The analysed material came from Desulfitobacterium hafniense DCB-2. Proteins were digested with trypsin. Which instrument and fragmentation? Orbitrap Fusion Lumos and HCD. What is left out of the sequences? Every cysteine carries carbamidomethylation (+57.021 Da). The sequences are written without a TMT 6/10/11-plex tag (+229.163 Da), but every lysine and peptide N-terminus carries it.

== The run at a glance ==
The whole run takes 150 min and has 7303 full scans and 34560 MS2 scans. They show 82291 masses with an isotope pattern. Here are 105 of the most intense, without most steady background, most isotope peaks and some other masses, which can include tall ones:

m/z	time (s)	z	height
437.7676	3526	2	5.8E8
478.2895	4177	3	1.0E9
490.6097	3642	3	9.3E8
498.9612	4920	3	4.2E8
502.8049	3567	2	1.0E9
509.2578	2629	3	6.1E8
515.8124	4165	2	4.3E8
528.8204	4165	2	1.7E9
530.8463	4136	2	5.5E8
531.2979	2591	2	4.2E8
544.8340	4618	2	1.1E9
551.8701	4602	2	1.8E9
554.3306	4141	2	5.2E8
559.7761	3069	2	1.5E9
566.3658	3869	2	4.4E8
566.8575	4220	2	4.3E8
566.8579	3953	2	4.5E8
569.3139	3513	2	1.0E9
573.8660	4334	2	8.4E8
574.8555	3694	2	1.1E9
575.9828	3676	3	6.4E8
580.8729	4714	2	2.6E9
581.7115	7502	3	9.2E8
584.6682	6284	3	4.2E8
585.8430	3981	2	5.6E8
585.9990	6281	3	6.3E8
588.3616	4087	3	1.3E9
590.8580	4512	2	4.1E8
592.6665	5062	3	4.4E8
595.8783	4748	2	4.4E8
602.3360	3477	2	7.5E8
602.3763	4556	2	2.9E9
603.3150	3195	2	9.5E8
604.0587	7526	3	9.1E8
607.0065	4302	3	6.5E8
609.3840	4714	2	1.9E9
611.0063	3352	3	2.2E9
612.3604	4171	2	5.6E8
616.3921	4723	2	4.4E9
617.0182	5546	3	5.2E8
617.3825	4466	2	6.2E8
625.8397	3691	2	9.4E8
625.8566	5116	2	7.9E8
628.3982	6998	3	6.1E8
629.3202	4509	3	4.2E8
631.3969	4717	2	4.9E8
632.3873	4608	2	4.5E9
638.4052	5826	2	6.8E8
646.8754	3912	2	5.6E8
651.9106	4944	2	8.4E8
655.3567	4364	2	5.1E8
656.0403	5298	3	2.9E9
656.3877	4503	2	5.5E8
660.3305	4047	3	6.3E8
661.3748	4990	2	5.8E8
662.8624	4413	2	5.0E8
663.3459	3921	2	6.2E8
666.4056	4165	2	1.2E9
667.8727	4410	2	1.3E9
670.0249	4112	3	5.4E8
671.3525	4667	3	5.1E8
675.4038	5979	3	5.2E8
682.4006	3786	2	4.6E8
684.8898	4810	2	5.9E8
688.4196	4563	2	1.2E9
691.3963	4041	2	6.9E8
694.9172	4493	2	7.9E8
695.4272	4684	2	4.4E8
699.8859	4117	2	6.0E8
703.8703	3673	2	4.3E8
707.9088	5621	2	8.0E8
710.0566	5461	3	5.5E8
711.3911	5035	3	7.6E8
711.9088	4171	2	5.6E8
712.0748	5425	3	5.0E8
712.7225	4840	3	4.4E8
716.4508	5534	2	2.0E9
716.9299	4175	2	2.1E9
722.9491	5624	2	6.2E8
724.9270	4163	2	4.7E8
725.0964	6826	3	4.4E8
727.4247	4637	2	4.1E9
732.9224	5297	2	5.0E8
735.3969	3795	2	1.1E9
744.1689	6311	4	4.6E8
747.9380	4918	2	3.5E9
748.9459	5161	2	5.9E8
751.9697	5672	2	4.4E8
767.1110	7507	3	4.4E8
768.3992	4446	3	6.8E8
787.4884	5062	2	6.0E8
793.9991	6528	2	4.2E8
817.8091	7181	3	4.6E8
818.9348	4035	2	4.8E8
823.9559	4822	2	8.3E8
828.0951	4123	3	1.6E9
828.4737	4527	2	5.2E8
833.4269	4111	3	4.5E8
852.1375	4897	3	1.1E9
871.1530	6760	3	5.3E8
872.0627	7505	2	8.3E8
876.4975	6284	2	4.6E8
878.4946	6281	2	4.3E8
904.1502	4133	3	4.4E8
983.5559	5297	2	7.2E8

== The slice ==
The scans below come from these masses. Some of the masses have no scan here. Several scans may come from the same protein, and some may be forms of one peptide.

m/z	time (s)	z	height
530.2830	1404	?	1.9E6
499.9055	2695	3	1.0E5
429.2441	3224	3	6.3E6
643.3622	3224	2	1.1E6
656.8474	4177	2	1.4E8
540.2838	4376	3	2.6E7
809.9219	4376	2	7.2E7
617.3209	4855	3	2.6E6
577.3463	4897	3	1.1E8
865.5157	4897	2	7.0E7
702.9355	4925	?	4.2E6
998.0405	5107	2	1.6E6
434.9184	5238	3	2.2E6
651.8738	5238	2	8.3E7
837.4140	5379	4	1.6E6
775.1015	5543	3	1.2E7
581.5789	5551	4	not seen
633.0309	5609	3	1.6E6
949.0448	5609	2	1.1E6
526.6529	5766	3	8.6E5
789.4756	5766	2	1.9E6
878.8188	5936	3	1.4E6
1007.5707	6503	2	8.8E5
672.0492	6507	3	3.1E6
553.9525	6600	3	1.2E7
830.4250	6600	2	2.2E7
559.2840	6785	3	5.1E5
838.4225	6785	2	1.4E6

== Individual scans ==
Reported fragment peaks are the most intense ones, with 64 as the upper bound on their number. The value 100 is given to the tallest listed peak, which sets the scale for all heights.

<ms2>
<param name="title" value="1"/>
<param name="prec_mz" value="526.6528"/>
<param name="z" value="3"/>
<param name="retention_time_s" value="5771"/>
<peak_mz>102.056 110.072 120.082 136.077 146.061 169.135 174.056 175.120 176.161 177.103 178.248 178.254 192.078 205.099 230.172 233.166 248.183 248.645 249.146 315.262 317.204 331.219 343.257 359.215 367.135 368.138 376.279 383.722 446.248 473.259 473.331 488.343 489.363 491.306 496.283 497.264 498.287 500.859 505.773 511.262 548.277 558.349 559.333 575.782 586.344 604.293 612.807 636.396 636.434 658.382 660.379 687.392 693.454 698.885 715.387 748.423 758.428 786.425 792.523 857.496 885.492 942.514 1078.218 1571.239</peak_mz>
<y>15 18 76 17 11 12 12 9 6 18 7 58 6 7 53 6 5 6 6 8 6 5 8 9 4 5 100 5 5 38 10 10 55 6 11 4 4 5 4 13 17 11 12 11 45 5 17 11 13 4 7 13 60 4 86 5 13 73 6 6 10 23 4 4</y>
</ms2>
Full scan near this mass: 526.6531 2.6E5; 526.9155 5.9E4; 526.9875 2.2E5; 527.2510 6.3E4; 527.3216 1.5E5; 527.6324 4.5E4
Identified fragments: 376.279: y1 +K, 489.363: y2 +I, 636.434: y3 +F, 693.454: y4 +G, 792.523: y5 +V, 359.215: b1 +E, 473.259: b2 +N, 586.344: b3 +L, 715.387: b4 +E, 786.425: b5 +A, 885.492: b6 +V, 942.514: b7 +G, 331.219: a1, 558.349: a3, 687.392: a4, 758.428: a5, 857.496: a6, 177.103: int(GF-28), 205.099: int(GF), 102.056: imm(E), 120.082: imm(F), 230.172: intact tag
First choice: ENLEAVGFIK
ID confidence: 99%
Not ruled out: none close

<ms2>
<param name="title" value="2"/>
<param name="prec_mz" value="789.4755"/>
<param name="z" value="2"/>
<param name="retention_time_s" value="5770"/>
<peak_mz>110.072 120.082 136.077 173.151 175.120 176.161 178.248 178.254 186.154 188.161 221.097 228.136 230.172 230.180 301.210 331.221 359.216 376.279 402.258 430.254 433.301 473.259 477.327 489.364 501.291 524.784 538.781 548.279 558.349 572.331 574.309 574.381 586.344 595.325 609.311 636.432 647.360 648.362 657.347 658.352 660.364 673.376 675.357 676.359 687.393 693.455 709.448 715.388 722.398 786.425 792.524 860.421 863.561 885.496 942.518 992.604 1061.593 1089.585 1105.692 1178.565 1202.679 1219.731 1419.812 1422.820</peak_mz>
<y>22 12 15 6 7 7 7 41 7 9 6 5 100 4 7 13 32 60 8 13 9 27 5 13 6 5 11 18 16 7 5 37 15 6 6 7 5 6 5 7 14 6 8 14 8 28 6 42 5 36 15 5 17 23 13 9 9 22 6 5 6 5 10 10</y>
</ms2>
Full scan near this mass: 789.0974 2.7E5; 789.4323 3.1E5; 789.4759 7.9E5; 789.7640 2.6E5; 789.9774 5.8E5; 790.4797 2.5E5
The same neutral mass as scan 1, at another charge and at about the same time. The peaks in common include that scan's b5, b6, b7, y1, y2, y3, y4 and y5.
Identified fragments: 376.279: y1 +K, 489.364: y2 +I, 636.432: y3 +F, 693.455: y4 +G, 792.524: y5 +V, 863.561: y6 +A, 992.604: y7 +E, 1105.692: y8 +L, 1219.731: y9 +N, 359.216: b1 +E, 473.259: b2 +N, 586.344: b3 +L, 715.388: b4 +E, 786.425: b5 +A, 885.496: b6 +V, 942.518: b7 +G, 1089.585: b8 +F, 1202.679: b9 +I, 331.221: a1, 558.349: a3, 687.393: a4, 1061.593: a8, 228.136: int(NL), 120.082: imm(F), 230.172: intact tag
First choice: ENLEAVGFIK
ID confidence: 99%
Not ruled out: none close

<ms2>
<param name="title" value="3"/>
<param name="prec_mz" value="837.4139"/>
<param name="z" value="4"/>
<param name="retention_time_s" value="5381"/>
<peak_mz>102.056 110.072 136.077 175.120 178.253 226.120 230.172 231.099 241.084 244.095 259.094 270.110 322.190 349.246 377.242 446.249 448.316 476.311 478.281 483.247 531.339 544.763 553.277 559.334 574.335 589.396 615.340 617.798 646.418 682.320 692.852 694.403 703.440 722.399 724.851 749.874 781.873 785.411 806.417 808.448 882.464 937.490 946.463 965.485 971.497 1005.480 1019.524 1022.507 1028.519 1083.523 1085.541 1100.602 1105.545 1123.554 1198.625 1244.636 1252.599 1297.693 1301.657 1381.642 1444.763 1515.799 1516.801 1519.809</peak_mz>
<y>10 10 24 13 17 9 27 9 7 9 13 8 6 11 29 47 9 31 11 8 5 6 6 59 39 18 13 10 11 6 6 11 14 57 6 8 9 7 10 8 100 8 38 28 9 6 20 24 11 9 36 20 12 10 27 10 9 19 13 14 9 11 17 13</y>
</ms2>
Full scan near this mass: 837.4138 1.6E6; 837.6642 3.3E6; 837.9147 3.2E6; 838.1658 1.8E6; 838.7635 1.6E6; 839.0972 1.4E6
Identified fragments: 175.120: y1 +R, 322.190: y2 +F, 478.281: y4 +GV, 615.340: y5 +H, 946.463: y8 +PSM[+15.9949], 1083.523: y9 +H, 446.249: b2 +TD, 559.334: b3 +L, 722.399: b4 +Y, 965.485: b6 +NE, 1022.507: b7 +G, 1123.554: b8 +T, 1252.599: b9 +E, 1381.642: b10 +E, 785.411: y7-64, 882.464: y8-64, 1019.524: y9-64, 1244.636: y11-64, 1301.657: y12-64, 1005.480: b7-17, 1105.545: b8-18, 531.339: a3, 694.403: a4, 937.490: a6, 102.056: imm(E), 110.072: imm(H), 136.077: imm(Y), 230.172: intact tag
First choice: TDLYNEGTEELLLNM[+15.9949]GPQHPSM[+15.9949]HGVFR
ID confidence: 99%
Not ruled out: none close

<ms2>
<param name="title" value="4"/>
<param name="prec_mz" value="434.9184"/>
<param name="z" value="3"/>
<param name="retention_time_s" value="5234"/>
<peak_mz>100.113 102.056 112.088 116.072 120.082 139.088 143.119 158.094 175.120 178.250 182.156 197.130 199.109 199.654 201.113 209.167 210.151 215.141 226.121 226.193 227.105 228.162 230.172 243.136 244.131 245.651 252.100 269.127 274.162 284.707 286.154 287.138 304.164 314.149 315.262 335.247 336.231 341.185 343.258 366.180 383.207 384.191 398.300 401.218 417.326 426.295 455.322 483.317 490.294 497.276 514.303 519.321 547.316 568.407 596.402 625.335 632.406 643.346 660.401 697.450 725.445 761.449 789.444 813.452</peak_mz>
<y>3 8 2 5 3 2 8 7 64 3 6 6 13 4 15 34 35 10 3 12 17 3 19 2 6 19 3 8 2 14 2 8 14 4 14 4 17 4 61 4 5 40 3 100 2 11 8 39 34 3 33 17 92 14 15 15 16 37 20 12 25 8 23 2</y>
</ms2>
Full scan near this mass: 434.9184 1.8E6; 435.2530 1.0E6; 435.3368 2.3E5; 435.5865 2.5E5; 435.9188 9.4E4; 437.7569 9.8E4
Identified fragments: 175.120: y1 +R, 304.164: y2 +E, 401.218: y3 +P, 201.113: y3(2+), 514.303: y4 +I, 643.346: y5 +E, 813.452: y7 +GL, 343.258: b1 +L, 490.294: b2 +M[+15.9949], 547.316: b3 +G, 660.401: b4 +L, 789.444: b5 +E, 158.094: y1-17, 286.154: y2-18, 287.138: y2-17, 383.207: y3-18, 384.191: y3-17, 497.276: y4-17, 625.335: y5-18, 426.295: b2-64, 483.317: b3-64, 596.402: b4-64, 725.445: b5-64, 315.262: a1, 519.321: a3, 632.406: a4, 761.449: a5, 199.109: int(PE-28), 215.141: int(LE-28), 227.105: int(PE), 243.136: int(LE), 102.056: imm(E), 112.088: imm(R-17), 230.172: intact tag
First choice: LM[+15.9949]GLEIPER
ID confidence: 99%
Not ruled out: none close

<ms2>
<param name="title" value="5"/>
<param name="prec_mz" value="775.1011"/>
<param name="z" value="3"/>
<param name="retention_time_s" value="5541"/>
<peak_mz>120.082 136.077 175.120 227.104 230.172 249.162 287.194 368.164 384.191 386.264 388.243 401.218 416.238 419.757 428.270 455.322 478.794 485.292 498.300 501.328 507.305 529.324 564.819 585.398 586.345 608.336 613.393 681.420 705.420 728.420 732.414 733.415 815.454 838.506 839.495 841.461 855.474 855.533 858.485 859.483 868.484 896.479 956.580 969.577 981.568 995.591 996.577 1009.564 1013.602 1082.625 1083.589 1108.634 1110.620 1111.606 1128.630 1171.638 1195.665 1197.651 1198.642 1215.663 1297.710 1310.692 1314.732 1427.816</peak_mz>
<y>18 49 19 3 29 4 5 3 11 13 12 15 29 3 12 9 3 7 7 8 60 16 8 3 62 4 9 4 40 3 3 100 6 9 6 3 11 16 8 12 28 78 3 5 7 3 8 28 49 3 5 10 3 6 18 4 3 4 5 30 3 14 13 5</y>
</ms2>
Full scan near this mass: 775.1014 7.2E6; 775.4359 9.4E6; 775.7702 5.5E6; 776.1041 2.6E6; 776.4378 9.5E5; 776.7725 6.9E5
Identified fragments: 175.120: y1 +R, 401.218: y3 +PE, 855.533: y5 +PK, 428.270: y5(2+), 956.580: y6 +T, 478.794: y6(2+), 1013.602: y7 +G, 507.305: y7(2+), 1128.630: y8 +N[+0.9840], 564.819: y8(2+), 1215.663: y9 +S, 608.336: y9(2+), 1314.732: y10 +V, 1427.816: y11 +I, 287.194: b1 +G, 416.238: b2 +E, 529.324: b3 +L, 586.345: b4 +G, 733.415: b5 +F, 896.479: b6 +Y, 1009.564: b7 +I, 1108.634: b8 +V, 1195.665: b9 +S, 1310.692: b10 +N[+0.9840], 384.191: y3-17, 838.506: y5-17, 419.757: y5-17(2+), 995.591: y7-18, 996.577: y7-17, 498.300: y7-18(2+), 1110.620: y8-18, 1111.606: y8-17, 1197.651: y9-18, 1198.642: y9-17, 1297.710: y10-17, 388.243: a2, 501.328: a3, 705.420: a5, 868.484: a6, 981.568: a7, 227.104: int(PE), 368.164: int(GFY), 455.322: int(PK), 613.393: int(GTPK), 681.420: int(PKPE), 120.082: imm(F), 136.077: imm(Y), 230.172: intact tag
First choice: GELGFYIVSN[+0.9840]GTPKPER
ID confidence: 99%
Not ruled out: none close

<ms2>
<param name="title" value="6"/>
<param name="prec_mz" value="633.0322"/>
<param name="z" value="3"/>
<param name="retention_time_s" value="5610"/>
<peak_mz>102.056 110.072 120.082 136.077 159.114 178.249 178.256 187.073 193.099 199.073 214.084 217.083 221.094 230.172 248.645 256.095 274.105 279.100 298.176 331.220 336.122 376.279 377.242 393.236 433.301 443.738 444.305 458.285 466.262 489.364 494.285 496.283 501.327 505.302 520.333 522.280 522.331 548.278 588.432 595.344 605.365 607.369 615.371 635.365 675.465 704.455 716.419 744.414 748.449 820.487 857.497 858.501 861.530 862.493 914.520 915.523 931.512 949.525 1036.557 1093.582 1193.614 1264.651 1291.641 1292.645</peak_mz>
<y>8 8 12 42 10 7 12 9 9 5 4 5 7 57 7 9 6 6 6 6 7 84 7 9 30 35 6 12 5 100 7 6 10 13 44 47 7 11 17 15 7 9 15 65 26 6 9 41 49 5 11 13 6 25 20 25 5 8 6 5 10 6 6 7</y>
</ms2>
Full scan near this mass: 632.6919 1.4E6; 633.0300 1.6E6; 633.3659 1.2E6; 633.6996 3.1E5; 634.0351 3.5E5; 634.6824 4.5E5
Identified fragments: 376.279: y1 +K, 489.364: y2 +L, 588.432: y3 +V, 675.465: y4 +S, 861.530: y6 +GE, 393.236: b1 +Y, 522.280: b2 +E, 635.365: b3 +I, 748.449: b4 +L, 862.493: b5 +N, 949.525: b6 +S, 1036.557: b7 +S, 1093.582: b8 +G, 744.414: y12-17(2+), 931.512: b6-18, 1291.641: b10-18, 494.285: a2, 607.369: a3, 187.073: int(GE), 199.073: int(ES-18), 217.083: int(ES), 256.095: int(SGE-18), 274.105: int(SGE), 102.056: imm(E), 136.077: imm(Y), 230.172: intact tag, 1292.645: b10-18+i
First choice: YEILNSSGESVLK
ID confidence: 99%
Not ruled out: none close

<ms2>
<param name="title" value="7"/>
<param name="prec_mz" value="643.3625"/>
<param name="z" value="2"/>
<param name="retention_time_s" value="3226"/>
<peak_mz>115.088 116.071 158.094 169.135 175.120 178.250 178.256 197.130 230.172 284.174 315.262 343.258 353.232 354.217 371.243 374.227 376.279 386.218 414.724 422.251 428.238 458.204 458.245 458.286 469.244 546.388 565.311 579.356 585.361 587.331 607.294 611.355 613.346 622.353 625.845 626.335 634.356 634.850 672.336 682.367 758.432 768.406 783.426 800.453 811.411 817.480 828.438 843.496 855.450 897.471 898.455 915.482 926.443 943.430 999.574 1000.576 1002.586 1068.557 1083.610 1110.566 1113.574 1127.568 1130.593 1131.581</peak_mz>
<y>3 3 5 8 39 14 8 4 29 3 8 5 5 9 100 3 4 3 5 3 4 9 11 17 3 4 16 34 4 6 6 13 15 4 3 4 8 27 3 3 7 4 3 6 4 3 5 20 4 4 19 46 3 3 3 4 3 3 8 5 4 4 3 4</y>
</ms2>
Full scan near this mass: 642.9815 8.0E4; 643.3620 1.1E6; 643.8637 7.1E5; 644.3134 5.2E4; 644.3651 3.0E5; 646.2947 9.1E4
Identified fragments: 175.120: y1 +R, 371.243: y3 +PV, 828.438: y7, 414.724: y7(2+), 343.258: b1 +I, 458.286: b2 +D, 587.331: b3 +E, 800.453: b5 +GR, 915.482: b6 +D, 458.245: b6(2+), 158.094: y1-17, 353.232: y3-18, 354.217: y3-17, 469.244: y4-17, 682.367: y6-17, 811.411: y7-17, 926.443: y8-17, 626.335: b4-18, 783.426: b5-17, 897.471: b6-18, 898.455: b6-17, 315.262: a1, 634.356: p-18(2+), 634.850: p-17(2+), 169.135: int(PV-28), 197.130: int(PV), 458.204: int(DEGR), 230.172: intact tag
First choice: IDEGRDPVR
ID confidence: 99%
Not ruled out: none close

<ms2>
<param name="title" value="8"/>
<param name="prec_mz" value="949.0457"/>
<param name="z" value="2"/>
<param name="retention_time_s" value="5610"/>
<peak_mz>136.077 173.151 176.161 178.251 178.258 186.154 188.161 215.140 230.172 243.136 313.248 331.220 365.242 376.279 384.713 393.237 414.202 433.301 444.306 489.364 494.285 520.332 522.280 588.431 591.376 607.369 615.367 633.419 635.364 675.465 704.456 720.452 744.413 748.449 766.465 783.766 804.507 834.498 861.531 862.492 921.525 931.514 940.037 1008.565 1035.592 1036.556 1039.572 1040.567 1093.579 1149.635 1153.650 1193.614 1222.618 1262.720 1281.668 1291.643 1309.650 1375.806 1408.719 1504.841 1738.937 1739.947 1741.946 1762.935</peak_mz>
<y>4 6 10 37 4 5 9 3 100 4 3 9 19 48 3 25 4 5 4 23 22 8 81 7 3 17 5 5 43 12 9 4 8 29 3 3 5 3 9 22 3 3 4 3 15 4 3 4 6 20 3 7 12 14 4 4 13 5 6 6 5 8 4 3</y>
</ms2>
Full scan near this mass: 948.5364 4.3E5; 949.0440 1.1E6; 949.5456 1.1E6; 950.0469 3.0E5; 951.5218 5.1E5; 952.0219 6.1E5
The same neutral mass as scan 6, at another charge and at about the same time. Shared peaks include scan 6's b5, b7, b8, y1, y2, y3, y4 and y6.
Identified fragments: 376.279: y1 +K, 489.364: y2 +L, 588.431: y3 +V, 675.465: y4 +S, 804.507: y5 +E, 861.531: y6 +G, 1035.592: y8 +SS, 1149.635: y9 +N, 1262.720: y10 +L, 1375.806: y11 +I, 1504.841: y12 +E, 393.237: b1 +Y, 522.280: b2 +E, 635.364: b3 +I, 748.449: b4 +L, 862.492: b5 +N, 1036.556: b7 +SS, 1093.579: b8 +G, 1222.618: b9 +E, 1309.650: b10 +S, 1408.719: b11 +V, 744.413: y12-17(2+), 931.514: b6-18, 1291.643: b10-18, 365.242: a1, 494.285: a2, 607.369: a3, 720.452: a4, 834.498: a5, 1008.565: a7, 940.037: p-18(2+), 215.140: int(EI-28), 243.136: int(EI), 136.077: imm(Y), 230.172: intact tag
First choice: YEILNSSGESVLK
ID confidence: 99%
Not ruled out: none close

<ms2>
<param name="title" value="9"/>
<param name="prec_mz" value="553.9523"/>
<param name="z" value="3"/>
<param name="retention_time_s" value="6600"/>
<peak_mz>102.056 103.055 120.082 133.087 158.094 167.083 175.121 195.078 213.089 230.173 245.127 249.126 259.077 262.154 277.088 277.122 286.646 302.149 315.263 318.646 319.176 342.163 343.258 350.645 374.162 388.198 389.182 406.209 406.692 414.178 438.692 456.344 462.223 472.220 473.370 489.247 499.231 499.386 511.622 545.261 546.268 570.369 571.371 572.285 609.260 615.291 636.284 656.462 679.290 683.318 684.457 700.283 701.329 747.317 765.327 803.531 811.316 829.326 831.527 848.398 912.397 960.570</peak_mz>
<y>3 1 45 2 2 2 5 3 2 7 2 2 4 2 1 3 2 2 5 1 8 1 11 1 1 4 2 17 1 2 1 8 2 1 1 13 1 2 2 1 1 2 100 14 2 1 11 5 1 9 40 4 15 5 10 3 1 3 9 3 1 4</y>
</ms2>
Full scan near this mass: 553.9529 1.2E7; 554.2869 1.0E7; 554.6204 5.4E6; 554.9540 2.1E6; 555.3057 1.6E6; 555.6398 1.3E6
Identified fragments: 175.121: y1 +R, 262.154: y2 +S, 319.176: y3 +G, 406.209: y4 +S, 700.283: y6 +M[+15.9949]M[+15.9949], 350.645: y6(2+), 829.326: y7 +E, 343.258: b1 +I, 456.344: b2 +L, 571.371: b3 +D, 684.457: b4 +L, 831.527: b5 +F, 960.570: b6 +E, 158.094: y1-17, 245.127: y2-17, 302.149: y3-17, 388.198: y4-18, 389.182: y4-17, 489.247: y5-64, 636.284: y6-64, 318.646: y6-64(2+), 765.327: y7-64, 811.316: y7-18, 912.397: y8-64, 315.263: a1, 656.462: a4, 803.531: a5, 249.126: int(FE-28), 259.077: int(EM[+15.9949]-18), 277.088: int(EM[+15.9949]), 277.122: int(FE), 102.056: imm(E), 120.082: imm(F), 230.173: intact tag
First choice: ILDLFEM[+15.9949]M[+15.9949]SGSR
ID confidence: 99%
Not ruled out: none close

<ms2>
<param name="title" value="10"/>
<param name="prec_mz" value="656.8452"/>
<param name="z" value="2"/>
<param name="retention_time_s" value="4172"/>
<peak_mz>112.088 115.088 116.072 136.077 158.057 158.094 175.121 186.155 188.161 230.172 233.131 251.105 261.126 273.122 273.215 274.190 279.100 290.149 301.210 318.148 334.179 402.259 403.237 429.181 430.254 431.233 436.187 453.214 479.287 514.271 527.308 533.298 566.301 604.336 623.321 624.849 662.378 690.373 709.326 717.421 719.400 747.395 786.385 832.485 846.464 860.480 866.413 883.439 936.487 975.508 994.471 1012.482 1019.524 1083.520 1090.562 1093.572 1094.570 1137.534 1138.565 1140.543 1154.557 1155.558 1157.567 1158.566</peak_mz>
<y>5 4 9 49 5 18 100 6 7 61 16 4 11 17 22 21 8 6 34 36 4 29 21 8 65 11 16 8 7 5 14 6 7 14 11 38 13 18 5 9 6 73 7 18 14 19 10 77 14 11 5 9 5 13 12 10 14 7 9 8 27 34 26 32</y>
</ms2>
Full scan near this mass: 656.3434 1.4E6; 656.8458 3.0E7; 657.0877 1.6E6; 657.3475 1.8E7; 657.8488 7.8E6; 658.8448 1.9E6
Identified fragments: 175.121: y1 +R, 290.149: y2 +D, 453.214: y3 +Y, 566.301: y4 +I, 623.321: y5 +G, 786.385: y6 +Y, 883.439: y7 +P, 1012.482: y8 +E, 301.210: b1 +A, 430.254: b2 +E, 527.308: b3 +P, 690.373: b4 +Y, 747.395: b5 +G, 860.480: b6 +I, 1138.565: b8 +YD, 158.094: y1-17, 273.122: y2-17, 436.187: y3-17, 866.413: y7-17, 994.471: y8-18, 273.215: a1, 402.259: a2, 662.378: a4, 719.400: a5, 832.485: a6, 233.131: int(PY-28), 251.105: int(YD-28), 261.126: int(PY), 279.100: int(YD), 318.148: int(PYG), 334.179: int(YGI), 431.233: int(PYGI), 709.326: int(PYGIYD), 112.088: imm(R-17), 136.077: imm(Y), 230.172: intact tag
First choice: AEPYGIYDR
ID confidence: 99%
Not ruled out: none close

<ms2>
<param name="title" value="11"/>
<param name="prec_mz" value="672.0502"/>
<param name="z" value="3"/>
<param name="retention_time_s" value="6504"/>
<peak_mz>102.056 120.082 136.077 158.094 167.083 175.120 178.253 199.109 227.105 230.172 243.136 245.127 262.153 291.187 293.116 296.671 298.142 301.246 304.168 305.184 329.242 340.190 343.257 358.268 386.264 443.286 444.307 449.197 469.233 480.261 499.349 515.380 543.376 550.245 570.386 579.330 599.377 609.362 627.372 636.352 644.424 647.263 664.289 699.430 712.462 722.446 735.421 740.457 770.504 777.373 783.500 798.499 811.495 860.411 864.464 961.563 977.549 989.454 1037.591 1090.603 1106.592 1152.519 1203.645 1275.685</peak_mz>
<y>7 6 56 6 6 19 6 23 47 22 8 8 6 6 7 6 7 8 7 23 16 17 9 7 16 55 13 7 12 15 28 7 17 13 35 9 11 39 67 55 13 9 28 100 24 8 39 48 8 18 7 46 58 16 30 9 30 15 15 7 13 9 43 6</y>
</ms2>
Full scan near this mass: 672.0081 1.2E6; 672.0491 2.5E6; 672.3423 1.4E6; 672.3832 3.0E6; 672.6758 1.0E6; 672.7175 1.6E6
Identified fragments: 175.120: y1 +R, 262.153: y2 +S, 480.261: y4 +FA, 579.330: y5 +V, 636.352: y6 +G, 735.421: y7 +V, 864.464: y8 +E, 977.549: y9 +L, 1106.592: y10 +E, 1203.645: y11 +P, 329.242: b1 +V, 443.286: b2 +N, 627.372: b4 +PS, 740.457: b5 +I, 811.495: b6 +A, 1037.591: b8 +PE, 158.094: y1-17, 245.127: y2-17, 609.362: b4-18, 722.446: b5-18, 301.246: a1, 599.377: a4, 712.462: a5, 783.500: a6, 199.109: int(PE-28), 227.105: int(PE), 243.136: int(EL), 298.142: int(APE), 304.168: int(GVF), 340.190: int(PEL), 469.233: int(PELE), 102.056: imm(E), 120.082: imm(F), 230.172: intact tag
First choice: VNPSIAPELEVGVFASR
ID confidence: 99%
Not ruled out: none close
Likely also present: GVLAEVYEM[+15.9949]LNTCNR (3+, m/z 672.01): 386.264: b2, 449.197: y3, 499.349: b3, 550.245: y4, 570.386: b4, 664.289: y5, 699.430: b5, 777.373: y6, 798.499: b6, 961.563: b7, 1090.603: b8

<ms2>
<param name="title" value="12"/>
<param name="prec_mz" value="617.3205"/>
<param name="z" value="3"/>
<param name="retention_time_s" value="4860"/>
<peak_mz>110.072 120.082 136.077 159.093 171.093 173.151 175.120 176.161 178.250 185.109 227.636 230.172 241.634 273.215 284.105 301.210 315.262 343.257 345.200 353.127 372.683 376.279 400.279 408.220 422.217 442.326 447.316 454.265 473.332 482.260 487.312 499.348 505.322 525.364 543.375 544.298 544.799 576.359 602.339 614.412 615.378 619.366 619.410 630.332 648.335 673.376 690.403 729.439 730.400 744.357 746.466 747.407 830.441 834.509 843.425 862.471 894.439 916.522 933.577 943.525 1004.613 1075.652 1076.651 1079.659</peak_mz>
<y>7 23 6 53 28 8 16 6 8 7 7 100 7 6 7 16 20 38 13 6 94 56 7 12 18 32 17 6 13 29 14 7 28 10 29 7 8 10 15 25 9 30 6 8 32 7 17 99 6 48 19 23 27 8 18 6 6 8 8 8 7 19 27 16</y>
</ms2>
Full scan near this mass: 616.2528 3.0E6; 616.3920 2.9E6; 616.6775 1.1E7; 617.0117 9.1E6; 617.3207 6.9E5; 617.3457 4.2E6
Identified fragments: 175.120: y1 +R, 648.335: y6, 747.407: y7 +V, 894.439: y8 +M[+15.9949], 345.200: b1 +D, 482.260: b2 +H, 241.634: b2(2+), 744.357: b4 +FD, 372.683: b4(2+), 843.425: b5 +V, 422.217: b5(2+), 830.441: y8-64, 943.525: y9-64, 544.799: y10-18(2+), 454.265: a2, 110.072: imm(H), 120.082: imm(F), 230.172: intact tag
First choice: DHFDVIM[+15.9949]VGSETVR
ID confidence: 99%
Not ruled out: none close

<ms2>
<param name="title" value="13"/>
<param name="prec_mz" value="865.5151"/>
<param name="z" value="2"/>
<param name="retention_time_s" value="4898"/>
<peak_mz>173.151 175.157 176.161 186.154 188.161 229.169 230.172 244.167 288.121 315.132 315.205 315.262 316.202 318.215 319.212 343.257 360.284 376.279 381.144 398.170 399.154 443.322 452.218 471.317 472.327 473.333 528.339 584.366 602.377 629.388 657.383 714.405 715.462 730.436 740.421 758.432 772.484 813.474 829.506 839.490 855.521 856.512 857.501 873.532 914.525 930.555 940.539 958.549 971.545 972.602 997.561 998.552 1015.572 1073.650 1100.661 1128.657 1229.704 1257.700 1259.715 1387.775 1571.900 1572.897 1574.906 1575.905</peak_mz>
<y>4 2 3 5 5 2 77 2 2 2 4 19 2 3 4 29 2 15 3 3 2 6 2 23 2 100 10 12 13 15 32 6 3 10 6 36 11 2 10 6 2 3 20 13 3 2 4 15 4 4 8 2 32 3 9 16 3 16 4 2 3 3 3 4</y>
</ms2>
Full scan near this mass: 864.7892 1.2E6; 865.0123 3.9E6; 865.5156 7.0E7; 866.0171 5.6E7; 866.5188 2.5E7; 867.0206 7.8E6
Identified fragments: 376.279: y1 +K, 473.333: y2 +P, 602.377: y3 +E, 715.462: y4 +I, 772.484: y5 +G, 873.532: y6 +T, 972.602: y7 +V, 1073.650: y8 +T, 1259.715: y10 +GE, 1387.775: y11 +Q, 343.257: b1 +L, 471.317: b2 +Q, 528.339: b3 +G, 657.383: b4 +E, 758.432: b5 +T, 857.501: b6 +V, 958.549: b7 +T, 1015.572: b8 +G, 1128.657: b9 +I, 1257.700: b10 +E, 584.366: y3-18, 855.521: y6-18, 740.421: b5-18, 839.490: b6-18, 940.539: b7-18, 997.561: b8-18, 998.552: b8-17, 315.262: a1, 443.322: a2, 629.388: a4, 730.436: a5, 829.506: a6, 930.555: a7, 1100.661: a9, 1229.704: a10, 856.512: p-18(2+), 288.121: int(GET), 315.132: int(QGE), 230.172: intact tag
First choice: LQGETVTGIEPK
ID confidence: 99%
Not ruled out: none close

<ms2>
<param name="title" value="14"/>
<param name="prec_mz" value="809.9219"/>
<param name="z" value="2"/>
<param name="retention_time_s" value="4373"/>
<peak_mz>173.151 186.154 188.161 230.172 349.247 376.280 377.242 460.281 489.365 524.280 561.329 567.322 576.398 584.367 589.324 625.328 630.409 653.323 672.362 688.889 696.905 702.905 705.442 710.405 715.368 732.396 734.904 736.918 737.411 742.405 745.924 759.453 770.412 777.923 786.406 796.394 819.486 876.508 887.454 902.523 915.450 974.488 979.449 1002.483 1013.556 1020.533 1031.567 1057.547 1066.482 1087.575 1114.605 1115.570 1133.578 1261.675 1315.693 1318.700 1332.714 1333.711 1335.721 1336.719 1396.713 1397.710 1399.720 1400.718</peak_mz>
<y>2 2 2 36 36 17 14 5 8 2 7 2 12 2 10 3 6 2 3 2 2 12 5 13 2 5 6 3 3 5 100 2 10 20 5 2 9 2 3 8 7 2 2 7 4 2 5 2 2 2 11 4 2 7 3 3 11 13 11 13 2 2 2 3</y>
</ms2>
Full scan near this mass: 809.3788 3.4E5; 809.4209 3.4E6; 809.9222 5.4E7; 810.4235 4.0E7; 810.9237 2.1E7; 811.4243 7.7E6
Identified fragments: 376.280: y1 +K, 489.365: y2 +L, 576.398: y3 +S, 705.442: y4 +E, 819.486: y5 +N, 377.242: b1 +F, 524.280: b2 +M[+15.9949], 653.323: b3 +E, 902.523: y6-64, 1031.567: y7-64, 460.281: b2-64, 589.324: b3-64, 979.449: b6-64, 1066.482: b7-64, 349.247: a1, 625.328: a3, 777.923: p-64(2+), 230.172: intact tag
First choice: FM[+15.9949]EM[+15.9949]NESLK
ID confidence: 99%
Not ruled out: none close

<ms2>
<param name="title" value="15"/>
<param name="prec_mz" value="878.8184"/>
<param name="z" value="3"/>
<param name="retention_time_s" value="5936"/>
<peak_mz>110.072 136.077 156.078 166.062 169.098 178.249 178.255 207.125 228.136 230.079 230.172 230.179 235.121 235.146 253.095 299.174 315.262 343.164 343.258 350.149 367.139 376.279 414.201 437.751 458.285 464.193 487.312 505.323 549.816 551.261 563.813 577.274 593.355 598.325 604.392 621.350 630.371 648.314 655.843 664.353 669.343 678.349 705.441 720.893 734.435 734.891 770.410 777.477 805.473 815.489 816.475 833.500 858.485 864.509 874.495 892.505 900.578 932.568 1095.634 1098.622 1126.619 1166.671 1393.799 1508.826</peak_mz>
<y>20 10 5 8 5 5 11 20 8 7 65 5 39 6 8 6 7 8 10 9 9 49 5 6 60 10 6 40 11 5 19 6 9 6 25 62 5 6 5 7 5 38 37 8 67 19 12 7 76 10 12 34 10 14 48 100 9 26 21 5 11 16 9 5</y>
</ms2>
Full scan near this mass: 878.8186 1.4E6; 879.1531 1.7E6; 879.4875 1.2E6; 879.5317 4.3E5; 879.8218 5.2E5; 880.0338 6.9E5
Identified fragments: 376.279: y1 +K, 505.323: y2 +E, 604.392: y3 +V, 705.441: y4 +T, 833.500: y5 +Q, 932.568: y6 +V, 1095.634: y7 +Y, 1166.671: y8 +A, 1393.799: y10 +NL, 1508.826: y11 +N[+0.9840], 343.258: b1 +L, 458.285: b2 +D, 621.350: b3 +Y, 734.435: b4 +L, 805.473: b5 +A, 892.505: b6 +S, 1126.619: b8 +PH, 563.813: b8(2+), 678.349: b10(2+) +N[+0.9840]N, 734.891: b11(2+) +L, 770.410: b12(2+) +A, 487.312: y2-18, 815.489: y5-18, 816.475: y5-17, 874.495: b6-18, 669.343: b10-18(2+), 315.262: a1, 593.355: a3, 777.477: a5, 864.509: a6, 1098.622: a8, 207.125: int(PH-28), 228.136: int(NL), 230.079: int(N[+0.9840]N), 235.121: int(PH), 253.095: int(HN[+0.9840]), 299.174: int(NLA), 343.164: int(N[+0.9840]NL), 350.149: int(PHN[+0.9840]), 367.139: int(HN[+0.9840]N), 414.201: int(N[+0.9840]NLA), 464.193: int(PHN[+0.9840]N), 577.274: int(PHN[+0.9840]NL), 648.314: int(PHN[+0.9840]NLA), 110.072: imm(H), 136.077: imm(Y), 230.172: intact tag
First choice: LDYLASPHN[+0.9840]NLAYVQTVEK
ID confidence: 75%
Not ruled out: LDYLASPHNN[+0.9840]LAYVQTVEK (confidence 25%)

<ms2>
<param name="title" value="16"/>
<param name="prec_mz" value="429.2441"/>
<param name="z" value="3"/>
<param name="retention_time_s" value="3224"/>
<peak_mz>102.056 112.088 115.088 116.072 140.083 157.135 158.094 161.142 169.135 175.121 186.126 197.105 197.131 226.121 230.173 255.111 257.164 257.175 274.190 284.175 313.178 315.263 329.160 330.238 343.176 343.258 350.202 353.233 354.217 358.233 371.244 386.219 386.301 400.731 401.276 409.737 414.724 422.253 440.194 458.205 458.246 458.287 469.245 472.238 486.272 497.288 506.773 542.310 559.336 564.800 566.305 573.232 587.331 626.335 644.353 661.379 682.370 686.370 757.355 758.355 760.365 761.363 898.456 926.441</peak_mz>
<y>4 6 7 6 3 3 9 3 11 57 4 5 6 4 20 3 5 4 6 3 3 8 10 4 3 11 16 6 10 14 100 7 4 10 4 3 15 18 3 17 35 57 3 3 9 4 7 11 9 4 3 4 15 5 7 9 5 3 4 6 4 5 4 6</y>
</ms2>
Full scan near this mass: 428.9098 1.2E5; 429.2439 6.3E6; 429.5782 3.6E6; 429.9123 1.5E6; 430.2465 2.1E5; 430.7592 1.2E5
The same neutral mass as scan 7, at another charge and at about the same time. The peaks in common include scan 7's b1, b2, b3, b6(2+), y1, y3 and y7(2+).
Identified fragments: 175.121: y1 +R, 274.190: y2 +V, 371.244: y3 +P, 186.126: y3(2+), 486.272: y4 +D, 350.202: y6(2+) +GR, 414.724: y7(2+) +E, 472.238: y8(2+) +D, 343.258: b1 +I, 458.287: b2 +D, 587.331: b3 +E, 644.353: b4 +G, 400.731: b5(2+) +R, 458.246: b6(2+) +D, 506.773: b7(2+) +P, 158.094: y1-17, 257.164: y2-17, 353.233: y3-18, 354.217: y3-17, 469.245: y4-17, 313.178: y5-17(2+), 682.370: y6-17, 926.441: y8-17, 898.456: b6-17, 315.263: a1, 559.336: a3, 169.135: int(PV-28), 197.131: int(PV), 329.160: int(GRD), 343.176: int(EGR), 458.205: int(DEGR), 102.056: imm(E), 112.088: imm(R-17), 230.173: intact tag
First choice: IDEGRDPVR
ID confidence: 99%
Not ruled out: none close

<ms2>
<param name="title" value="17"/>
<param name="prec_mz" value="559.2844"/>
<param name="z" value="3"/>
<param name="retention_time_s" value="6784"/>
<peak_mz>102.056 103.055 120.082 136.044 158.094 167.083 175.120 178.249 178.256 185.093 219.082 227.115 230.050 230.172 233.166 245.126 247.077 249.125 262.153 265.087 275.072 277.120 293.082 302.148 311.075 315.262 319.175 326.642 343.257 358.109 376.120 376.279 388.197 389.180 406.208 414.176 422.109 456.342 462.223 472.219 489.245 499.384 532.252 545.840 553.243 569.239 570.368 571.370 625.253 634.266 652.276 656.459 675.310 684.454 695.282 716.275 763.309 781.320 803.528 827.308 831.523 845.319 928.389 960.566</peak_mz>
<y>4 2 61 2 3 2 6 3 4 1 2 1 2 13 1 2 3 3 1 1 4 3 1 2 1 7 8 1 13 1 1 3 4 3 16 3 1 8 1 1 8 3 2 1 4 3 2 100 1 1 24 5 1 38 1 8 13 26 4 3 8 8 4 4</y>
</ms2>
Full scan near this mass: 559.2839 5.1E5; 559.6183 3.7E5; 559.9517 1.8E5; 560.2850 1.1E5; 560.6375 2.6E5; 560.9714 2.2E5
Relative to scan 9, the neutral mass is about 16.00 Da heavier. Recurring here: scan 9's b3, b4, b5, b6, y1, y2, y3 and y4. Moved by the same mass: that scan's y6 to 716.275, y7 to 845.319.
Identified fragments: 175.120: y1 +R, 262.153: y2 +S, 319.175: y3 +G, 406.208: y4 +S, 553.243: y5 +M[+15.9949], 716.275: y6 +M[+31.9898], 845.319: y7 +E, 343.257: b1 +I, 456.342: b2 +L, 571.370: b3 +D, 684.454: b4 +L, 831.523: b5 +F, 960.566: b6 +E, 158.094: y1-17, 245.126: y2-17, 302.148: y3-17, 388.197: y4-18, 389.180: y4-17, 489.245: y5-64, 652.276: y6-64, 781.320: y7-64, 827.308: y7-18, 928.389: y8-64, 315.262: a1, 656.459: a4, 803.528: a5, 249.125: int(FE-28), 265.087: int(EM[+31.9898]-28), 275.072: int(EM[+31.9898]-18), 277.120: int(FE), 293.082: int(EM[+31.9898]), 311.075: int(M[+31.9898]M[+15.9949]), 102.056: imm(E), 120.082: imm(F), 230.172: intact tag
First choice: ILDLFEM[+31.9898]M[+15.9949]SGSR
ID confidence: 90%
Not ruled out: none close

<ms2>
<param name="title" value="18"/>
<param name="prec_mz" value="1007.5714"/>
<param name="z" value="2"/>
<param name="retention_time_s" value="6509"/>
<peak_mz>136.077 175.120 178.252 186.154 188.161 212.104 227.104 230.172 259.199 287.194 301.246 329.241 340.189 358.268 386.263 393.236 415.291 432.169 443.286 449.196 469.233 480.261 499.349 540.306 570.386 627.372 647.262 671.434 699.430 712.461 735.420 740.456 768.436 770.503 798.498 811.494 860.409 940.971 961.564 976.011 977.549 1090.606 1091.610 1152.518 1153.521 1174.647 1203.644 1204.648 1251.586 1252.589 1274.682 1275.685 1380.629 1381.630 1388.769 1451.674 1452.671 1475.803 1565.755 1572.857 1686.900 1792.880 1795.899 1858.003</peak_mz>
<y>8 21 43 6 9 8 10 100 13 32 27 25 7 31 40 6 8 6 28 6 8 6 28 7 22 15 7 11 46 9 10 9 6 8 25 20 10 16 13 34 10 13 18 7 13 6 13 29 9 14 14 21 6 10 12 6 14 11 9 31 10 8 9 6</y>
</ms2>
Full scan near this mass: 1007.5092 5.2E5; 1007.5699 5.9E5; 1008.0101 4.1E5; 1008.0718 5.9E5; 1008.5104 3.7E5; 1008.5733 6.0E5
The same neutral mass as scan 11, in a different charge state and at about the same time. Shared peaks include that scan's b4, b5, b6, y1, y4, y7, y9 and y11.
Identified fragments: 175.120: y1 +R, 480.261: y4 +FAS, 735.420: y7 +VGV, 977.549: y9 +LE, 1203.644: y11 +PE, 1274.682: y12 +A, 329.241: b1 +V, 443.286: b2 +N, 627.372: b4 +PS, 740.456: b5 +I, 811.494: b6 +A, 301.246: a1, 415.291: a2, 712.461: a5, 230.172: intact tag, 1275.685: y12+i
First choice: VNPSIAPELEVGVFASR
ID confidence: 99%
Not ruled out: none close

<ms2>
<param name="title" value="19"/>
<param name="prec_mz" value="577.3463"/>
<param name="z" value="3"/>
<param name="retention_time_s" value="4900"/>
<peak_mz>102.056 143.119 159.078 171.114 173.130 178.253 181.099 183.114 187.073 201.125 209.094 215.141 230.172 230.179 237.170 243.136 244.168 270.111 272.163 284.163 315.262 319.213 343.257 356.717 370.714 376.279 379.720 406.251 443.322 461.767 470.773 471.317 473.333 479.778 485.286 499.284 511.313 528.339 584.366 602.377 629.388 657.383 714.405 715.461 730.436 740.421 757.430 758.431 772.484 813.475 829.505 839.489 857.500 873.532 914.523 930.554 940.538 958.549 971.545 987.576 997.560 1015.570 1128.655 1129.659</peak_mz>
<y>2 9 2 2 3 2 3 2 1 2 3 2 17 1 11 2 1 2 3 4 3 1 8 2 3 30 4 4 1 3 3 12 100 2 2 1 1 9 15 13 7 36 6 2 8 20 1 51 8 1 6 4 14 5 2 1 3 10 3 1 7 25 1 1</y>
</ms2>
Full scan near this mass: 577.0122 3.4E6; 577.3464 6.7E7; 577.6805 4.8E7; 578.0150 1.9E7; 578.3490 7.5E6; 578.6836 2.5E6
The same neutral mass as scan 13, at another charge and at about the same time. The peaks in common include scan 13's b8, b9, y1, y2, y3, y4, y5 and y6.
Identified fragments: 376.279: y1 +K, 473.333: y2 +P, 237.170: y2(2+), 602.377: y3 +E, 715.461: y4 +I, 772.484: y5 +G, 873.532: y6 +T, 343.257: b1 +L, 471.317: b2 +Q, 528.339: b3 +G, 657.383: b4 +E, 758.431: b5 +T, 857.500: b6 +V, 958.549: b7 +T, 1015.570: b8 +G, 1128.655: b9 +I, 584.366: y3-18, 511.313: b3-17, 740.421: b5-18, 839.489: b6-18, 940.538: b7-18, 997.560: b8-18, 315.262: a1, 443.322: a2, 629.388: a4, 730.436: a5, 829.505: a6, 930.554: a7, 987.576: a8, 143.119: int(GI-28), 159.078: int(TG), 171.114: int(GI), 173.130: int(TV-28), 183.114: int(TV-18), 187.073: int(GE), 201.125: int(TV), 215.141: int(IE-28), 243.136: int(IE), 272.163: int(TGI), 102.056: imm(E), 230.172: intact tag, 1129.659: b9+i
First choice: LQGETVTGIEPK
ID confidence: 99%
Not ruled out: none close

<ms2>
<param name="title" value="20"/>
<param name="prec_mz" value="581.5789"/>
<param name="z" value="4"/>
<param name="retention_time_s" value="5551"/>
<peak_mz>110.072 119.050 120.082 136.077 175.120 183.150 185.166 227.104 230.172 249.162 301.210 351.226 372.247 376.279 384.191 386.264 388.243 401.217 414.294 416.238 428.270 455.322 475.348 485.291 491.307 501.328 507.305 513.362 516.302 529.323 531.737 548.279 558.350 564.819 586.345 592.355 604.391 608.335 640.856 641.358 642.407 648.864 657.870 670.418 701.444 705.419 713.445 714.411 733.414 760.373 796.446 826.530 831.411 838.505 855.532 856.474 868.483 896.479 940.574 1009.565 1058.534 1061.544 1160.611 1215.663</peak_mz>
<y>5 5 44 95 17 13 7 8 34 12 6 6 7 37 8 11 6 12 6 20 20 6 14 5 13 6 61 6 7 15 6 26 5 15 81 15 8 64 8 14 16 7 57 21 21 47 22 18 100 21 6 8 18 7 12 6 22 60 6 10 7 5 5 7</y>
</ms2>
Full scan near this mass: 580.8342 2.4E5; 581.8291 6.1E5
The same neutral mass as scan 5, at another charge and at about the same time. The peaks in common include scan 5's y1, y3, y5, y5(2+), y7(2+), y8(2+), y9 and y9(2+).
Identified fragments: 175.120: y1 +R, 401.217: y3 +PE, 855.532: y5 +PK, 428.270: y5(2+), 507.305: y7(2+) +GT, 564.819: y8(2+) +N[+0.9840], 1215.663: y9 +S, 608.335: y9(2+), 657.870: y10(2+) +V, 714.411: y11(2+) +I, 416.238: b2 +GE, 529.323: b3 +L, 586.345: b4 +G, 733.414: b5 +F, 896.479: b6 +Y, 1009.565: b7 +I, 384.191: y3-17, 838.505: y5-17, 648.864: y10-18(2+), 388.243: a2, 501.328: a3, 558.350: a4, 705.419: a5, 868.483: a6, 227.104: int(PE), 455.322: int(PK), 120.082: imm(F), 136.077: imm(Y), 230.172: intact tag
First choice: GELGFYIVSN[+0.9840]GTPKPER
ID confidence: 99%
Not ruled out: none close

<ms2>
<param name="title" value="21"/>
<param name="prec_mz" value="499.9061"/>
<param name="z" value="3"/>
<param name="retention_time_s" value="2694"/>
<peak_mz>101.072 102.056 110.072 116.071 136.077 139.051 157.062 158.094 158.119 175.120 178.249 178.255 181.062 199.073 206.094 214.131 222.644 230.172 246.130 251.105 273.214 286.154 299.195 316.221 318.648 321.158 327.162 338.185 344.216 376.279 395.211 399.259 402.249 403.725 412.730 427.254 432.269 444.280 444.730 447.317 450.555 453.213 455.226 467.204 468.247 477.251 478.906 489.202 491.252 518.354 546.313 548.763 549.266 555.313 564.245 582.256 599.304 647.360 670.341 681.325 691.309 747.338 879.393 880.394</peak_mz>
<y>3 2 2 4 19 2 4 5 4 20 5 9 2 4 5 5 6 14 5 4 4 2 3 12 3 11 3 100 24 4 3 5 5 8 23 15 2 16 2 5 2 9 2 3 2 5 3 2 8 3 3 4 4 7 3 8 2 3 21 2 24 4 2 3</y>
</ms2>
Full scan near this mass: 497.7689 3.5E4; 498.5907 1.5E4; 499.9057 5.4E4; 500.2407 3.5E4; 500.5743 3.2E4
Identified fragments: no ion series assigned
First choice: unknown

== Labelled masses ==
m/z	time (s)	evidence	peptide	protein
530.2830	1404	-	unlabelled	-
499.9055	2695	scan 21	unlabelled	-
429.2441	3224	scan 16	IDEGRDPVR	Riboflavin biosynthesis protein RibD (B8FXB3)
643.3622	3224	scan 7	IDEGRDPVR	Riboflavin biosynthesis protein RibD (B8FXB3)
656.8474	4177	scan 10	AEPYGIYDR	nuoD
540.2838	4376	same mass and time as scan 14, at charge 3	FM[+15.9949]EM[+15.9949]NESLK	nuoD
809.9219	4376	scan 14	FM[+15.9949]EM[+15.9949]NESLK	nuoD
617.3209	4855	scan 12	DHFDVIM[+15.9949]VGSETVR	Riboflavin biosynthesis protein RibD (B8FXB3)
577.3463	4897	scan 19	LQGETVTGIEPK	nuoD
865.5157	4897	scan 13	LQGETVTGIEPK	nuoD
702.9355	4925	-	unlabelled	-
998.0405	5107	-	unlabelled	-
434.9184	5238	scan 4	LM[+15.9949]GLEIPER	nuoD
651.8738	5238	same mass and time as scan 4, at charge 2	LM[+15.9949]GLEIPER	nuoD
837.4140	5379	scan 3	TDLYNEGTEELLLNM[+15.9949]GPQHPSM[+15.9949]HGVFR	a variant or close relative of nuoD
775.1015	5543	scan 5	GELGFYIVSN[+0.9840]GTPKPER	nuoD
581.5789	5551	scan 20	GELGFYIVSN[+0.9840]GTPKPER	nuoD
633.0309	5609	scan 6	YEILNSSGESVLK	glgB
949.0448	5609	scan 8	YEILNSSGESVLK	glgB
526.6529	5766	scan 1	ENLEAVGFIK	glgB
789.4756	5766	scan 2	ENLEAVGFIK	glgB
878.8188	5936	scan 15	LDYLASPHN[+0.9840]NLAYVQTVEK (site uncertain)	nuoD
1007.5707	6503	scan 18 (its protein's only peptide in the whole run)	VNPSIAPELEVGVFASR	TsaA-like domain-containing protein (B8G268) (rests on one peptide)
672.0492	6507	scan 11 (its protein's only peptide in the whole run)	VNPSIAPELEVGVFASR	TsaA-like domain-containing protein (B8G268) (rests on one peptide)
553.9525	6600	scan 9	ILDLFEM[+15.9949]M[+15.9949]SGSR	nuoD
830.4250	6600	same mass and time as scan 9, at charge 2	ILDLFEM[+15.9949]M[+15.9949]SGSR	nuoD
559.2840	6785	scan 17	ILDLFEM[+31.9898]M[+15.9949]SGSR	nuoD
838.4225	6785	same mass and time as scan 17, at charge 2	ILDLFEM[+31.9898]M[+15.9949]SGSR	nuoD

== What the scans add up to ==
- Scans 1, 2, 6 and 8: 2 peptides of 1,4-alpha-glucan branching enzyme GlgB (glgB, B8G1G7). These scans cover residues 113-125 and 352-361 of its 648 residues.
- Scans 3, 4, 5, 9, 10, 13, 14, 15, 17, 19 and 20: 8 peptides of NADH-quinone oxidoreductase subunit D (nuoD, Q24UB8) or of its close relatives.
- Scans 7, 12 and 16: 2 peptides of Riboflavin biosynthesis protein RibD (Dhaf_2808, B8FXB3). These scans cover residues 186-199 and 209-217 of its 365 residues.